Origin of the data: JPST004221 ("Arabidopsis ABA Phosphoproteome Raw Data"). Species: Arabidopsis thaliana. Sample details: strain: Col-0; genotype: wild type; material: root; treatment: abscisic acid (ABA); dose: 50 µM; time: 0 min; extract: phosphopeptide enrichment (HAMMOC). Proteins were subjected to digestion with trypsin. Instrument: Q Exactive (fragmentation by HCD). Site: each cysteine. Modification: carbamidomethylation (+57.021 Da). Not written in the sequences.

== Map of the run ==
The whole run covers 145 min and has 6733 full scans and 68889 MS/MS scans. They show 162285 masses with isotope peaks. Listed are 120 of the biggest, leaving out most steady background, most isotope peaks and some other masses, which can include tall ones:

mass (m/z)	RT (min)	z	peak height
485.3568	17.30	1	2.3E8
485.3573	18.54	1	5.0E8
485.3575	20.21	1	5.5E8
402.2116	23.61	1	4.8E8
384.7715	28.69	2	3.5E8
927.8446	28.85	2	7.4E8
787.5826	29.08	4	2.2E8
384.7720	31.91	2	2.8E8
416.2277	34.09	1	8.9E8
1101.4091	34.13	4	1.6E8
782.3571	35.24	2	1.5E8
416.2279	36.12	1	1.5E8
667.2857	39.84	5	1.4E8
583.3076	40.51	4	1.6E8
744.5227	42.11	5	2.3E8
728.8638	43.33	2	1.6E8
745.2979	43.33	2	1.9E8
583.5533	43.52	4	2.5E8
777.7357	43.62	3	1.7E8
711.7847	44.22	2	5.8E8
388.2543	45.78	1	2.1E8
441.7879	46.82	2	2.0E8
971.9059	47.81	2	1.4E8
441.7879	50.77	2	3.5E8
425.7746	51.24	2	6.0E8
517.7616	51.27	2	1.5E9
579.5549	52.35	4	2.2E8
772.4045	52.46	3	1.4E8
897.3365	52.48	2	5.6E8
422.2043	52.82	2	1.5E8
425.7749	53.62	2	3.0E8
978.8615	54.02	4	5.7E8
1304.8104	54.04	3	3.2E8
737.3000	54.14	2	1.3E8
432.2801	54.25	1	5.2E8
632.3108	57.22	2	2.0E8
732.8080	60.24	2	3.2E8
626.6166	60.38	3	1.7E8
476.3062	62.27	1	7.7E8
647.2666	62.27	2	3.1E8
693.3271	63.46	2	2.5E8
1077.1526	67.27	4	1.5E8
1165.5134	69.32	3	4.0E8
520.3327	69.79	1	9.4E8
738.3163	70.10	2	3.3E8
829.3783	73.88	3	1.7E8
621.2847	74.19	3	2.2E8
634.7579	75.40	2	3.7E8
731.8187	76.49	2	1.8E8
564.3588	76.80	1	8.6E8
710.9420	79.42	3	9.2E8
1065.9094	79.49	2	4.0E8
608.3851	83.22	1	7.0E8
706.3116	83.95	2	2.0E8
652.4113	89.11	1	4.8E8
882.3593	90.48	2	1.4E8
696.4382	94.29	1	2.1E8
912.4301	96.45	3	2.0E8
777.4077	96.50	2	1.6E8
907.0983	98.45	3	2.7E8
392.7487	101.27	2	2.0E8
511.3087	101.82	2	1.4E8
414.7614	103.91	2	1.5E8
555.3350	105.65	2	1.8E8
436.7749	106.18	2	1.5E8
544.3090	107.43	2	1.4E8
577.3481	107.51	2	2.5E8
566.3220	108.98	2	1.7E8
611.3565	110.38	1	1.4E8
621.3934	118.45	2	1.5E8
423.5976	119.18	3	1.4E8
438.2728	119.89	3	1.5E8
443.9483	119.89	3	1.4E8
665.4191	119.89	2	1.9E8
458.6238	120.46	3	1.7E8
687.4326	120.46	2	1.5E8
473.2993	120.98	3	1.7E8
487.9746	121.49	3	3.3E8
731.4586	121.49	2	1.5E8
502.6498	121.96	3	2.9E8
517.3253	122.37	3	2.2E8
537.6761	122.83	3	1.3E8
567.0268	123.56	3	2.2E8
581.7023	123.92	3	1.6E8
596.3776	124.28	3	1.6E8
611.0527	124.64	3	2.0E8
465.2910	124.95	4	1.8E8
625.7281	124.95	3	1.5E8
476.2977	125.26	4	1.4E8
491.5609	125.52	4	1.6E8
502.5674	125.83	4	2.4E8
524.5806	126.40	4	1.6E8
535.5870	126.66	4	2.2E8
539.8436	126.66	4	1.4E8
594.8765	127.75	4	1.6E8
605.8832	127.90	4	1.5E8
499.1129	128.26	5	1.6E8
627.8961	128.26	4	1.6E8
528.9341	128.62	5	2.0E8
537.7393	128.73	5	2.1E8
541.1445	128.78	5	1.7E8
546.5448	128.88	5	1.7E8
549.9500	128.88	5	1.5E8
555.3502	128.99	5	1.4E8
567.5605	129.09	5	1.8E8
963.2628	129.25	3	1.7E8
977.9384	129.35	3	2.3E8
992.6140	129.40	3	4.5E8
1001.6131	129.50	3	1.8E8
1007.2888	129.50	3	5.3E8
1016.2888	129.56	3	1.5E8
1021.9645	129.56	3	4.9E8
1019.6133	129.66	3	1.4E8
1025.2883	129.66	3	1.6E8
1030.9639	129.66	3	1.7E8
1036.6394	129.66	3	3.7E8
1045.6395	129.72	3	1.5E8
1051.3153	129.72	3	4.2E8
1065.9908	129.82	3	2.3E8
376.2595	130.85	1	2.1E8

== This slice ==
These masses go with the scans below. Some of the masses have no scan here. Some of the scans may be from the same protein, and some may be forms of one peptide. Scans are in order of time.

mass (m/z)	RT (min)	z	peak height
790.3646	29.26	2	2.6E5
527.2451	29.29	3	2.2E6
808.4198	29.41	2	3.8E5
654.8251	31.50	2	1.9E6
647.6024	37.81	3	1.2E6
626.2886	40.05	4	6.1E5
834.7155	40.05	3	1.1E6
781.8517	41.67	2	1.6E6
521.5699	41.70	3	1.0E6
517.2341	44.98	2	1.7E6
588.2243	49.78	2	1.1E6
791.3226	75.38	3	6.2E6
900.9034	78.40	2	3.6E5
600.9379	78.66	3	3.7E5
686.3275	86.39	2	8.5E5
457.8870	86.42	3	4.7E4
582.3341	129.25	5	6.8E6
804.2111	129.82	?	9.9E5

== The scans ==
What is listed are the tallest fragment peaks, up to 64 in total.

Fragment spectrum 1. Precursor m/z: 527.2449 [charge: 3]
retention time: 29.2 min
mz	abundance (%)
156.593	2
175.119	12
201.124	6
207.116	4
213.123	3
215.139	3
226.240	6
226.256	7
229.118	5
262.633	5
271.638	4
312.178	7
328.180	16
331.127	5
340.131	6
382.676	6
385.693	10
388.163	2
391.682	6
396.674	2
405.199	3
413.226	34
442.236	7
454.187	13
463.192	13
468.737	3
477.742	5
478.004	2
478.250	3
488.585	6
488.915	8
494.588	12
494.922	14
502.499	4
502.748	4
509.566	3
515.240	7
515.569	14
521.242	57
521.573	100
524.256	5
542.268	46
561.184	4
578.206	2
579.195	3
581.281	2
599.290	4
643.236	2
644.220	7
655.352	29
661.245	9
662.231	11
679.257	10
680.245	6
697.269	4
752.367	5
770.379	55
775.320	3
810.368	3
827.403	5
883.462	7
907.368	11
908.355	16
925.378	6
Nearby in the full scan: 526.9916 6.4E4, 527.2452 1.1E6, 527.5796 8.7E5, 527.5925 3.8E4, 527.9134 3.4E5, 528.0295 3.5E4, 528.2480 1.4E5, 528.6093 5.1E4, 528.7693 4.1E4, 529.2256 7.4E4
Leading candidate: QRS(ph)GSTLDLETHR, strong; alternatively QRSGS(ph)TLDLETHR, very weak
Peak identities, assuming the first:
175.119 y1
312.178 y2
156.593 y2++
413.226 y3
207.116 y3++
542.268 y4
271.638 y4++
655.352 y5
328.180 y5++
770.379 y6
385.693 y6++
883.462 y7
442.236 y7++
697.269 b6
925.378 b8
463.192 b8++
524.256 y4-H2O
262.633 y4-H2O++
752.367 y6-H2O
578.206 b5-H2O
579.195 b5-NH3
599.290 b6-H3PO4
679.257 b6-H2O
680.245 b6-NH3
340.131 b6-H2O++
396.674 b7-H2O++
827.403 b8-H3PO4
907.368 b8-H2O
908.355 b8-NH3
454.187 b8-H2O++
494.588 precursor-H3PO4+++
521.242 precursor-H2O+++
521.573 precursor-NH3+++
201.124 int(LD-CO)
215.139 int(TL)
229.118 int(LD)
494.922 precursor-H3PO4+++ 13C

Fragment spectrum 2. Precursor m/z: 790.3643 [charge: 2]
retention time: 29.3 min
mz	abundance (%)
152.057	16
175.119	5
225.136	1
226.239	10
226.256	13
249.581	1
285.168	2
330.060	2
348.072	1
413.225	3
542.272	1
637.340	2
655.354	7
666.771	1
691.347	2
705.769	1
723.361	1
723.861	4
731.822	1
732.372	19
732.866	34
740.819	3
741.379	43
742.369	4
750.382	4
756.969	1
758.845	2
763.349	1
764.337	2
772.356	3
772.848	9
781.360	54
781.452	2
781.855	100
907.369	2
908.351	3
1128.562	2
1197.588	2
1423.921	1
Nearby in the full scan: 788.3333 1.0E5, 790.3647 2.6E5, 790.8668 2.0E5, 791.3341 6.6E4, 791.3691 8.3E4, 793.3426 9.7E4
The same neutral mass as scan 1, in a different charge state and at about the same time. The peaks in common include that scan's y1, y3, y4 and y5.
Leading candidate: QRS(ph)GSTLDLETHR, strong
Peak identities:
175.119 y1
413.225 y3
542.272 y4
655.354 y5
1128.562 y10
285.168 b2
637.340 y5-H2O
1197.588 y11-H3PO4
907.369 b8-H2O
908.351 b8-NH3
741.379 precursor-H3PO4++
781.360 precursor-H2O++
781.855 precursor-NH3++

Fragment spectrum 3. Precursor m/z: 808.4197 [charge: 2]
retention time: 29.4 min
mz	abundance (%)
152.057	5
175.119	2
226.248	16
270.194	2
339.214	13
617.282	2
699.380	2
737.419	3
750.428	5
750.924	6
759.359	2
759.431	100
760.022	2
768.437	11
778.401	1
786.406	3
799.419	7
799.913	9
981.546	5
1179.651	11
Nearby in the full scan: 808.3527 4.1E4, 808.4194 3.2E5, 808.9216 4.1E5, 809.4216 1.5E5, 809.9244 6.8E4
Leading candidate: RIS(ph)PTPGKPSGPVSR, strong
Peak identities:
175.119 y1
699.380 y7
981.546 y10
1179.651 y12
270.194 b2
339.214 b3-H3PO4
617.282 b5-H2O
759.431 precursor-H3PO4++
799.419 precursor-H2O++
799.913 precursor-NH3++

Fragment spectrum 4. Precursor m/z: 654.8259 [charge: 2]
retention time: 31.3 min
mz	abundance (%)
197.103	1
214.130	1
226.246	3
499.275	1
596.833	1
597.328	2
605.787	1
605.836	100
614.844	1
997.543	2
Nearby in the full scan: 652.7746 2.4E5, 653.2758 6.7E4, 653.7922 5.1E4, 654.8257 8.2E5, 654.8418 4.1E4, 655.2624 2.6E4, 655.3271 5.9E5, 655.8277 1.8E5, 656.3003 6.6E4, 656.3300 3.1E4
Leading candidate: GRPQS(ph)QISLSR, very weak; alternatively GRPQSQIS(ph)LSR, very weak; alternatively GRPQSQISLS(ph)R, very weak
Peak identities, assuming the first:
214.130 b2
997.543 y9-H3PO4
499.275 y9-H3PO4++
197.103 b2-NH3
605.836 precursor-H3PO4++

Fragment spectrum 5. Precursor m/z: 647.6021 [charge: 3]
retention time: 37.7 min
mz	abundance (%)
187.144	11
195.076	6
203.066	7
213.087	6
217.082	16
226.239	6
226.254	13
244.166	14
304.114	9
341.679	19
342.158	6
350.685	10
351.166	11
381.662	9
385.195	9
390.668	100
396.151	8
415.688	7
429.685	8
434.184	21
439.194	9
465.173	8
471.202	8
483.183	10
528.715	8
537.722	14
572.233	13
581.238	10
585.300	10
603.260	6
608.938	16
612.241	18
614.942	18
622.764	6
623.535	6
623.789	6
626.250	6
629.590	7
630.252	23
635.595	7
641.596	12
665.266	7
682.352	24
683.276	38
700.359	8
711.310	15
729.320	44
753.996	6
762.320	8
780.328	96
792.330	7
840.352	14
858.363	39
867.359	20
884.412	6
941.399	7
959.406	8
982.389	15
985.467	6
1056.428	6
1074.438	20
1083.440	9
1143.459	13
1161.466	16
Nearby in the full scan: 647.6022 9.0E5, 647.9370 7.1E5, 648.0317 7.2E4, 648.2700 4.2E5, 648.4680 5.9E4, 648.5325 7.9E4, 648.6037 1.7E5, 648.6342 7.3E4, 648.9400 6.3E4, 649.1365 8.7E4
Leading candidate: EEHSFVETDSPGTNS(ph)PK, strong
Peak identities:
244.166 y2
626.250 y5
683.276 y6
780.328 y7
390.668 y7++
867.359 y8
434.184 y8++
982.389 y9
1083.440 y10
396.151 b3
483.183 b4
630.252 b5
729.320 b6
858.363 b7
429.685 b7++
959.406 b8
1074.438 b9
537.722 b9++
1161.466 b10
581.238 b10++
585.300 y6-H3PO4
665.266 y6-H2O
682.352 y7-H3PO4
762.320 y7-H2O
341.679 y7-H3PO4++
381.662 y7-H2O++
385.195 y8-H3PO4++
884.412 y9-H3PO4
985.467 y10-H3PO4
465.173 b4-H2O
612.241 b5-H2O
711.310 b6-H2O
840.352 b7-H2O
941.399 b8-H2O
471.202 b8-H2O++
1056.428 b9-H2O
528.715 b9-H2O++
1143.459 b10-H2O
572.233 b10-H2O++
614.942 precursor-H3PO4+++
641.596 precursor-H2O+++
203.066 int(DS)
217.082 int(TD)
304.114 int(TDS)

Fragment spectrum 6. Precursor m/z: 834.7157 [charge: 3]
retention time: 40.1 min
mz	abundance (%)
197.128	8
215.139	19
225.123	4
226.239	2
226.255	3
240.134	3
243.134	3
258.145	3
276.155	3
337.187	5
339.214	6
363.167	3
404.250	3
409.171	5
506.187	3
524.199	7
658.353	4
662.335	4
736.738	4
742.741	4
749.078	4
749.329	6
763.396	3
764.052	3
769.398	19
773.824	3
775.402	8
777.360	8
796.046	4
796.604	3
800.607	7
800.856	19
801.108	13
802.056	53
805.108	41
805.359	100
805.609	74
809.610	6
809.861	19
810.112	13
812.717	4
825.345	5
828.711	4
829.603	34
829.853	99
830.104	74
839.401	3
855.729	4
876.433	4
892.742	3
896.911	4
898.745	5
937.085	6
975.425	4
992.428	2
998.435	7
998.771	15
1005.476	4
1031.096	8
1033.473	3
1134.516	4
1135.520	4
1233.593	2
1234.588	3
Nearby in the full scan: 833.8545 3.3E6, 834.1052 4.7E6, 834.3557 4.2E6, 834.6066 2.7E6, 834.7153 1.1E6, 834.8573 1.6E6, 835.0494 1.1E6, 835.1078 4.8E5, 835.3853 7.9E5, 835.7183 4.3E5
Leading candidate: RIS(ph)PT(ph)PGKPSGPVSRS(ph)PTPTSR, very weak; alternatively RIS(ph)PTPGKPS(ph)GPVSRS(ph)PTPTSR, very weak; alternatively RIS(ph)PTPGKPSGPVS(ph)RS(ph)PTPTSR, very weak
Peak identities, assuming the first:
658.353 y6
825.345 y7
1033.473 y19++
839.401 b15++
339.214 b3-H3PO4
802.056 precursor-H3PO4+++
828.711 precursor-H2O+++

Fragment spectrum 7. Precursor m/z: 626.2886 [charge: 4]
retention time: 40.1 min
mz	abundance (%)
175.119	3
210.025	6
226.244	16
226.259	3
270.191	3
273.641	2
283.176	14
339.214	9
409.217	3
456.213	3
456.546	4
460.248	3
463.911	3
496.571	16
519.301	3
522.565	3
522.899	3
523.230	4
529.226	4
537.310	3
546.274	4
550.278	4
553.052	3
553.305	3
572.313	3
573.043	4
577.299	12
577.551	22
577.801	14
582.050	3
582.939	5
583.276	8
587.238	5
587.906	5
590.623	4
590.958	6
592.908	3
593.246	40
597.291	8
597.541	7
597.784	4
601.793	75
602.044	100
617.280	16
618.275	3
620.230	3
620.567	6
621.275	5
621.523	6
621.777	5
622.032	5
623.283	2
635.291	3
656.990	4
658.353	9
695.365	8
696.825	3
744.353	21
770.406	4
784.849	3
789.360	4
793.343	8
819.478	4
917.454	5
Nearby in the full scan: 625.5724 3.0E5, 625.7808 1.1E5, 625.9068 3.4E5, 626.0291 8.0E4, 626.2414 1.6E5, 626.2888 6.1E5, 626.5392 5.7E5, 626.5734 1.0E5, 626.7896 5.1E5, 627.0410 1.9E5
Leading candidate: RIS(ph)PTPGKPS(ph)GPVSRS(ph)PTPTSR, very weak; alternatively RIS(ph)PTPGKPSGPVS(ph)RS(ph)PTPTSR, very weak; alternatively RIS(ph)PTPGKPS(ph)GPVS(ph)RSPTPTSR, very weak
Peak identities, assuming the first:
175.119 y1
460.248 y4
658.353 y6
793.343 y14++
529.226 y14+++
623.283 y17+++
270.191 b2
635.291 b5
789.360 b7
917.454 b8
744.353 y14-H3PO4++
339.214 b3-H3PO4
537.310 b5-H3PO4
617.280 b5-H2O
819.478 b8-H3PO4
601.793 precursor-H3PO4++++
621.777 precursor-H2O++++
622.032 precursor-NH3++++
283.176 int(PGK)
602.044 precursor-H3PO4++++ 13C

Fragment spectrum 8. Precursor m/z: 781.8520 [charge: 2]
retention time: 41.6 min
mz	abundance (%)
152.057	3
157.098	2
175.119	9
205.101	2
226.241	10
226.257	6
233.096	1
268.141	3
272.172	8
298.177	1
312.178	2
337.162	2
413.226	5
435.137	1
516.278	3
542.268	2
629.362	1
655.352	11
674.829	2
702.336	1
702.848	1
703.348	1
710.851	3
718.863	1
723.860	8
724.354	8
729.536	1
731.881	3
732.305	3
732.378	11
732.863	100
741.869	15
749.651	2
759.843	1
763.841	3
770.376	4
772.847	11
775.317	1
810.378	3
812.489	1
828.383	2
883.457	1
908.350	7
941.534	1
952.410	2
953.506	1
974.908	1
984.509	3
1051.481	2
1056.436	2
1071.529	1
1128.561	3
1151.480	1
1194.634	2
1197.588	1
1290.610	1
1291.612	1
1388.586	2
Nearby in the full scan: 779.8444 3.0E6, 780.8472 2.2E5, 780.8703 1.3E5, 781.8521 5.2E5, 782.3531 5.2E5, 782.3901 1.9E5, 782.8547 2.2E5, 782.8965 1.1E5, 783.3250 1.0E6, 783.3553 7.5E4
Against scan 1, the neutral mass is about 17.02 Da lighter. The peaks in common include scan 1's y1, y2, y3, y4, y5, y6 and y7. Shifted by that mass: scan 1's b8 to 908.350.
Leading candidate: (pyro)-QRS(ph)GSTLDLETHR, very strong
Peak identities:
175.119 y1
312.178 y2
413.226 y3
542.268 y4
655.352 y5
770.376 y6
883.457 y7
984.509 y8
1128.561 y10
268.141 b2
435.137 b3
908.350 b8
1388.586 b12
1197.588 y11-H3PO4
337.162 b3-H3PO4
775.317 b7-H2O
810.378 b8-H3PO4
1290.610 b12-H3PO4
732.863 precursor-H3PO4++
772.847 precursor-H2O++
1291.612 b12-H3PO4 13C

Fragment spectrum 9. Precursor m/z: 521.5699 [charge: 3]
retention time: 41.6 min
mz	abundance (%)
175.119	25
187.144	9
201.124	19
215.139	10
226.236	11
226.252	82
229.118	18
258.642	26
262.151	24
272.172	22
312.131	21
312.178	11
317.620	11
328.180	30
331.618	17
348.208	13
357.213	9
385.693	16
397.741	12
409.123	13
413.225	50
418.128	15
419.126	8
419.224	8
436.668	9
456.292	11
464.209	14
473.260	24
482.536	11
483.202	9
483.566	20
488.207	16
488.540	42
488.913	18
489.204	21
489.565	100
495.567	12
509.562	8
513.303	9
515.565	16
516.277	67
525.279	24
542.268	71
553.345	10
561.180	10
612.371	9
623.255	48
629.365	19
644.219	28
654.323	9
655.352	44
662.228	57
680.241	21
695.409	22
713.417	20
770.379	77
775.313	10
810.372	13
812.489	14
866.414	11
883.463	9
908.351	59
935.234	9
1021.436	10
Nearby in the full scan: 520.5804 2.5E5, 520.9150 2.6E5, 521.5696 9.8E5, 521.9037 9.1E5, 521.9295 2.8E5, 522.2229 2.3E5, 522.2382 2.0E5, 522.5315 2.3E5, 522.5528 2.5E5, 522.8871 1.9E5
The same neutral mass as scan 8, at another charge and at about the same time. Shared peaks include scan 8's b8, y1, y2, y3, y4, y5, y6 and y7.
Leading candidate: (pyro)-QRS(ph)GSTLDLETHR, moderate; alternatively (pyro)-QRSGS(ph)TLDLETHR, very weak
Peak identities, assuming the first:
175.119 y1
312.178 y2
413.225 y3
542.268 y4
655.352 y5
328.180 y5++
770.379 y6
385.693 y6++
883.463 y7
680.241 b6
908.351 b8
1021.436 b9
561.180 b5-H2O
662.228 b6-H2O
331.618 b6-H2O++
775.313 b7-H2O
810.372 b8-H3PO4
488.913 precursor-H3PO4+++
515.565 precursor-H2O+++

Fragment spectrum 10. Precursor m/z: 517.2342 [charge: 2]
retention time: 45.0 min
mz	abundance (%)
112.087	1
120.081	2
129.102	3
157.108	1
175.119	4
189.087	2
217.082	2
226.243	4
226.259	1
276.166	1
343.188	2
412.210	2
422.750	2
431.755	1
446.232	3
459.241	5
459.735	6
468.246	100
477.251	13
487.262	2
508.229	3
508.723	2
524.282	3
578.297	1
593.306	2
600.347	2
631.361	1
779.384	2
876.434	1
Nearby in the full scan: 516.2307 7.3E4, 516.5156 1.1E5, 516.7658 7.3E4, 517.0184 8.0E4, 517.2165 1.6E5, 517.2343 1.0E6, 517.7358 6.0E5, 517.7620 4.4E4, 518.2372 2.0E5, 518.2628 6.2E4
Leading candidate: RWS(ph)FTTR, very strong
Peak identities:
175.119 y1
276.166 y2
524.282 y4
343.188 b2
157.108 y1-H2O
593.306 y5-H3PO4
779.384 y6-H3PO4
412.210 b3-H3PO4
468.246 precursor-H3PO4++
508.229 precursor-H2O++
508.723 precursor-NH3++
112.087 immonium R-NH3
120.081 immonium F

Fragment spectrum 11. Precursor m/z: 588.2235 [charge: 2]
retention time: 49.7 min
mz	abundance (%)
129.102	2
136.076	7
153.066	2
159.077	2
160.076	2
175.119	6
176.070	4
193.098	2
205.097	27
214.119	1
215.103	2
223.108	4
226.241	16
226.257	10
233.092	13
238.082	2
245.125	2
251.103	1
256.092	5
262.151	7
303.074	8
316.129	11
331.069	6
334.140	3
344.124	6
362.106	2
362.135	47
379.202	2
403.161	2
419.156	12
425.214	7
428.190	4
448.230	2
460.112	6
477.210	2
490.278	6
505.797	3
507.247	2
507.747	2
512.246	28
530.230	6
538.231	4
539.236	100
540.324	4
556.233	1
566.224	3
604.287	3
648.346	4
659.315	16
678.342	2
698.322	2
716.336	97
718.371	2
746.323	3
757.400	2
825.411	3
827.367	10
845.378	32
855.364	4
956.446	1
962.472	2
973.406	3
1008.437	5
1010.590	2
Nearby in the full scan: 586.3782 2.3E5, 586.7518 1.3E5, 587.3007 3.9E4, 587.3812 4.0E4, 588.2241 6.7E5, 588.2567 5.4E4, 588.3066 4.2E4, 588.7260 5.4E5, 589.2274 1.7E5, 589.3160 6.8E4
Leading candidate: S(ph)YEGFSYSR, very strong
Peak identities:
175.119 y1
262.151 y2
425.214 y3
512.246 y4
659.315 y5
716.336 y6
845.378 y7
1008.437 y8
331.069 b2
460.112 b3
245.125 y2-NH3
698.322 y6-H2O
827.367 y7-H2O
233.092 b2-H3PO4
362.135 b3-H3PO4
419.156 b4-H3PO4
566.224 b5-H3PO4
303.074 a2
539.236 precursor-H3PO4++
205.097 int(GF)
223.108 int(SY-CO)
251.103 int(SY)
316.129 int(EGF-H2O)
334.140 int(EGF)
136.076 immonium Y

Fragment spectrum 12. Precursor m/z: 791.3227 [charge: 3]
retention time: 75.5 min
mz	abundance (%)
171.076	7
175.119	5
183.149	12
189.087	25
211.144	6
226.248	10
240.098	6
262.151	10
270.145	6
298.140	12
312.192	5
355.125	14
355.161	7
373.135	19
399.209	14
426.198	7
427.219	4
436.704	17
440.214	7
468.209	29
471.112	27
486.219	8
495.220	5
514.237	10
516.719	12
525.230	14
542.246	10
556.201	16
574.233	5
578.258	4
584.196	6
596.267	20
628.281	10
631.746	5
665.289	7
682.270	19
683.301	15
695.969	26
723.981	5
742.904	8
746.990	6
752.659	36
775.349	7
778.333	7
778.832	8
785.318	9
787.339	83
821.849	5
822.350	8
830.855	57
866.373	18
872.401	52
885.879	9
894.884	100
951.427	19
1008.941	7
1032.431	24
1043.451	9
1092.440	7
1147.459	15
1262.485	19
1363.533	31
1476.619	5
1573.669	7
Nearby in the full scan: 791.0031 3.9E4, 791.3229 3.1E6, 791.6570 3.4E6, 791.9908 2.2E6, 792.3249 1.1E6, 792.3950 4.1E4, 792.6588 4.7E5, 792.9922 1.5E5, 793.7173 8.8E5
Leading candidate: STS(ph)DLGASPITDDCPFNDHSR, very strong
Peak identities:
175.119 y1
262.151 y2
399.209 y3
514.237 y4
628.281 y5
775.349 y6
872.401 y7
436.704 y7++
1032.431 y8
516.719 y8++
1147.459 y9
574.233 y9++
1262.485 y10
631.746 y10++
1363.533 y11
682.270 y11++
1476.619 y12
1573.669 y13
787.339 y13++
830.855 y14++
866.373 y15++
894.884 y16++
951.427 y17++
1008.941 y18++
1092.440 y19++
189.087 b2
471.112 b4
584.196 b5
778.333 y13-H2O++
778.832 y13-NH3++
821.849 y14-H2O++
885.879 y16-H2O++
1043.451 y19-H3PO4++
171.076 b2-H2O
373.135 b4-H3PO4
486.219 b5-H3PO4
556.201 a5
785.318 precursor-H2O+++
183.149 int(PI-CO)
211.144 int(PI)
312.192 int(PIT)
427.219 int(PITD)
542.246 int(PITDD)
822.350 y14-H2O++ 13C

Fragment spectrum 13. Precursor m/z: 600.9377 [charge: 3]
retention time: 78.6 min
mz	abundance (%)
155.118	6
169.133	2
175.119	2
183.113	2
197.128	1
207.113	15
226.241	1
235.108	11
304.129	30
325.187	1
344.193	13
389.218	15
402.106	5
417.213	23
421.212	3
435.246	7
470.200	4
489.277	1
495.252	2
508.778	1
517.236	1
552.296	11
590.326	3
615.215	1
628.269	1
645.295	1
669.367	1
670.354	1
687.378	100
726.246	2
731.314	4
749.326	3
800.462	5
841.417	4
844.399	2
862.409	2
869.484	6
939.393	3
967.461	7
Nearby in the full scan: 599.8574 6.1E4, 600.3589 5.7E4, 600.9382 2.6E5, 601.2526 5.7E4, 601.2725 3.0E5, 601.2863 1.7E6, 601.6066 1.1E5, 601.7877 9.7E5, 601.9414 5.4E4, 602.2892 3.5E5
Leading candidate: HFSEFTIPVQGES(ph)SR, weak; alternatively HFSEFTIPVQGESS(ph)R, weak
Peak identities, assuming the first:
175.119 y1
615.215 y5
939.393 y8
470.200 y8++
749.326 b6
862.409 b7
517.236 y5-H3PO4
645.295 y6-H3PO4
726.246 y6-NH3
841.417 y8-H3PO4
421.212 y8-H3PO4++
731.314 b6-H2O
844.399 b7-H2O

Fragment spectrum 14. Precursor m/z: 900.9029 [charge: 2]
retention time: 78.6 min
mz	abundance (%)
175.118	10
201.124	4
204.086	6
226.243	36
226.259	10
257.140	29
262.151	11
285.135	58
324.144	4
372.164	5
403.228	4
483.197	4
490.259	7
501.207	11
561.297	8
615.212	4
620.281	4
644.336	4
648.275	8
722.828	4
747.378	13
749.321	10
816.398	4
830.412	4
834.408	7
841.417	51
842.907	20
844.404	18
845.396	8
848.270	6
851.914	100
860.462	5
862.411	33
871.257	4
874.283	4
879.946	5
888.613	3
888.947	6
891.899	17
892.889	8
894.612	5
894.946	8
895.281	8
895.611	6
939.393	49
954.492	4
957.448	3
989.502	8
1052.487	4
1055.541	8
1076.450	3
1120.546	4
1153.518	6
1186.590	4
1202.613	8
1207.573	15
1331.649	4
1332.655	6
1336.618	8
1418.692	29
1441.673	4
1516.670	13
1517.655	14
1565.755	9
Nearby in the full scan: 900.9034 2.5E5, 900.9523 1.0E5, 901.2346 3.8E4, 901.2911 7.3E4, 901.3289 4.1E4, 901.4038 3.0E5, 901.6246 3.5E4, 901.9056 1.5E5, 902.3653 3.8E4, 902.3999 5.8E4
Leading candidate: HFSEFTIPVQGES(ph)SR, strong
Peak identities:
175.118 y1
262.151 y2
615.212 y5
939.393 y8
1052.487 y9
1153.518 y10
1516.670 y13
285.135 b2
372.164 b3
501.207 b4
648.275 b5
749.321 b6
862.411 b7
1186.590 b10
841.417 y8-H3PO4
954.492 y9-H3PO4
1055.541 y10-H3PO4
1202.613 y11-H3PO4
1331.649 y12-H3PO4
1418.692 y13-H3PO4
1565.755 y14-H3PO4
483.197 b4-H2O
844.404 b7-H2O
1441.673 b13-H3PO4
257.140 a2
620.281 a5
834.408 a7
851.914 precursor-H3PO4++
891.899 precursor-H2O++
1332.655 y12-H3PO4 13C

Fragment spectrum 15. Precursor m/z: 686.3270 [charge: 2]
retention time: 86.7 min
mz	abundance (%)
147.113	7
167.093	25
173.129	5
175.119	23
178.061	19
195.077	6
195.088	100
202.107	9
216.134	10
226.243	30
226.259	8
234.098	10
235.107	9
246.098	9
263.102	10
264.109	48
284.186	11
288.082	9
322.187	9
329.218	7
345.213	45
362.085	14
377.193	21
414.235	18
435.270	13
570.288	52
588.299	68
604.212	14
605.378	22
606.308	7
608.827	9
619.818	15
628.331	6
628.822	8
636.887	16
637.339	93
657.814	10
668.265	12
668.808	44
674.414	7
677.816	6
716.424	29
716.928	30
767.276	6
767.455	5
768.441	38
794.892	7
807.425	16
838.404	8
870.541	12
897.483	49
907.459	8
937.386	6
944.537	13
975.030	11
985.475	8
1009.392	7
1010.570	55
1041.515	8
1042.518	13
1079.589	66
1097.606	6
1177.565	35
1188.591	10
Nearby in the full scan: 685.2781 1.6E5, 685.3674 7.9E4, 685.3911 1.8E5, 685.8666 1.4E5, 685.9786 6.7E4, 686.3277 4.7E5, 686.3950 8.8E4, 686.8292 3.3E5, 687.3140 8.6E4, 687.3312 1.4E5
Leading candidate: GHS(ph)IEYGILFR, very strong
Peak identities:
175.119 y1
322.187 y2
435.270 y3
605.378 y5
768.441 y6
897.483 y7
1010.570 y8
1177.565 y9
657.814 y10++
195.088 b2
362.085 b3
604.212 b5
767.276 b6
937.386 b8
1079.589 y9-H3PO4
608.827 y10-H3PO4++
264.109 b3-H3PO4
377.193 b4-H3PO4
167.093 a2
637.339 precursor-H3PO4++
677.816 precursor-NH3++

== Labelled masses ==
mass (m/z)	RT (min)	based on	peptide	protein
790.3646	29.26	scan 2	QRS(ph)GSTLDLETHR	hypothetical protein (A0A7G2DTM2)
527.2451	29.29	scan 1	QRS(ph)GSTLDLETHR (site uncertain)	hypothetical protein (A0A7G2DTM2)
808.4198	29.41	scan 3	RIS(ph)PTPGKPSGPVSR	hypothetical protein (A0A7G2DTM2)
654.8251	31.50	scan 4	GRPQS(ph)QISLSR (only a guess)	hypothetical protein (A0A7G2DTM2), if the peptide is right
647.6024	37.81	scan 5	EEHSFVETDSPGTNS(ph)PK	hypothetical protein (A0A7G2DTM2)
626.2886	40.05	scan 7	RIS(ph)PTPGKPS(ph)GPVSRS(ph)PTPTSR (only a guess)	hypothetical protein (A0A7G2DTM2), if the peptide is right
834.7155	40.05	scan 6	RIS(ph)PT(ph)PGKPSGPVSRS(ph)PTPTSR (only a guess)	hypothetical protein (A0A7G2DTM2), if the peptide is right
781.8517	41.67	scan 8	(pyro)-QRS(ph)GSTLDLETHR	hypothetical protein (A0A7G2DTM2)
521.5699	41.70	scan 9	(pyro)-QRS(ph)GSTLDLETHR (site uncertain)	hypothetical protein (A0A7G2DTM2)
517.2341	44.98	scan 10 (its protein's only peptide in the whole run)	RWS(ph)FTTR	IQD23 (rests on one peptide)
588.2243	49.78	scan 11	S(ph)YEGFSYSR	hypothetical protein (A0A7G2DTM2)
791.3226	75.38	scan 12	STS(ph)DLGASPITDDCPFNDHSR	hypothetical protein (A0A7G2DTM2)
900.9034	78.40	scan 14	HFSEFTIPVQGES(ph)SR	hypothetical protein (A0A7G2DTM2)
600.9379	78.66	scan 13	HFSEFTIPVQGES(ph)SR (site uncertain)	hypothetical protein (A0A7G2DTM2)
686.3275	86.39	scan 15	GHS(ph)IEYGILFR	hypothetical protein (A0A7G2DTM2)
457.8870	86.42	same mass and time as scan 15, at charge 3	GHS(ph)IEYGILFR	hypothetical protein (A0A7G2DTM2)
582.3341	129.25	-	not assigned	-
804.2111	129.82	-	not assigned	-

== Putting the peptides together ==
- Scans 1, 2, 3, 5, 8, 9, 11, 12, 13, 14 and 15: 7 peptides of hypothetical protein (At1g27850, A0A7G2DTM2). These scans cover residues 23-33, 71-85, 190-204, 569-585, 726-734, 767-779 and 904-924 of its 1148 residues. Scans 4, 6 and 7 may belong here too.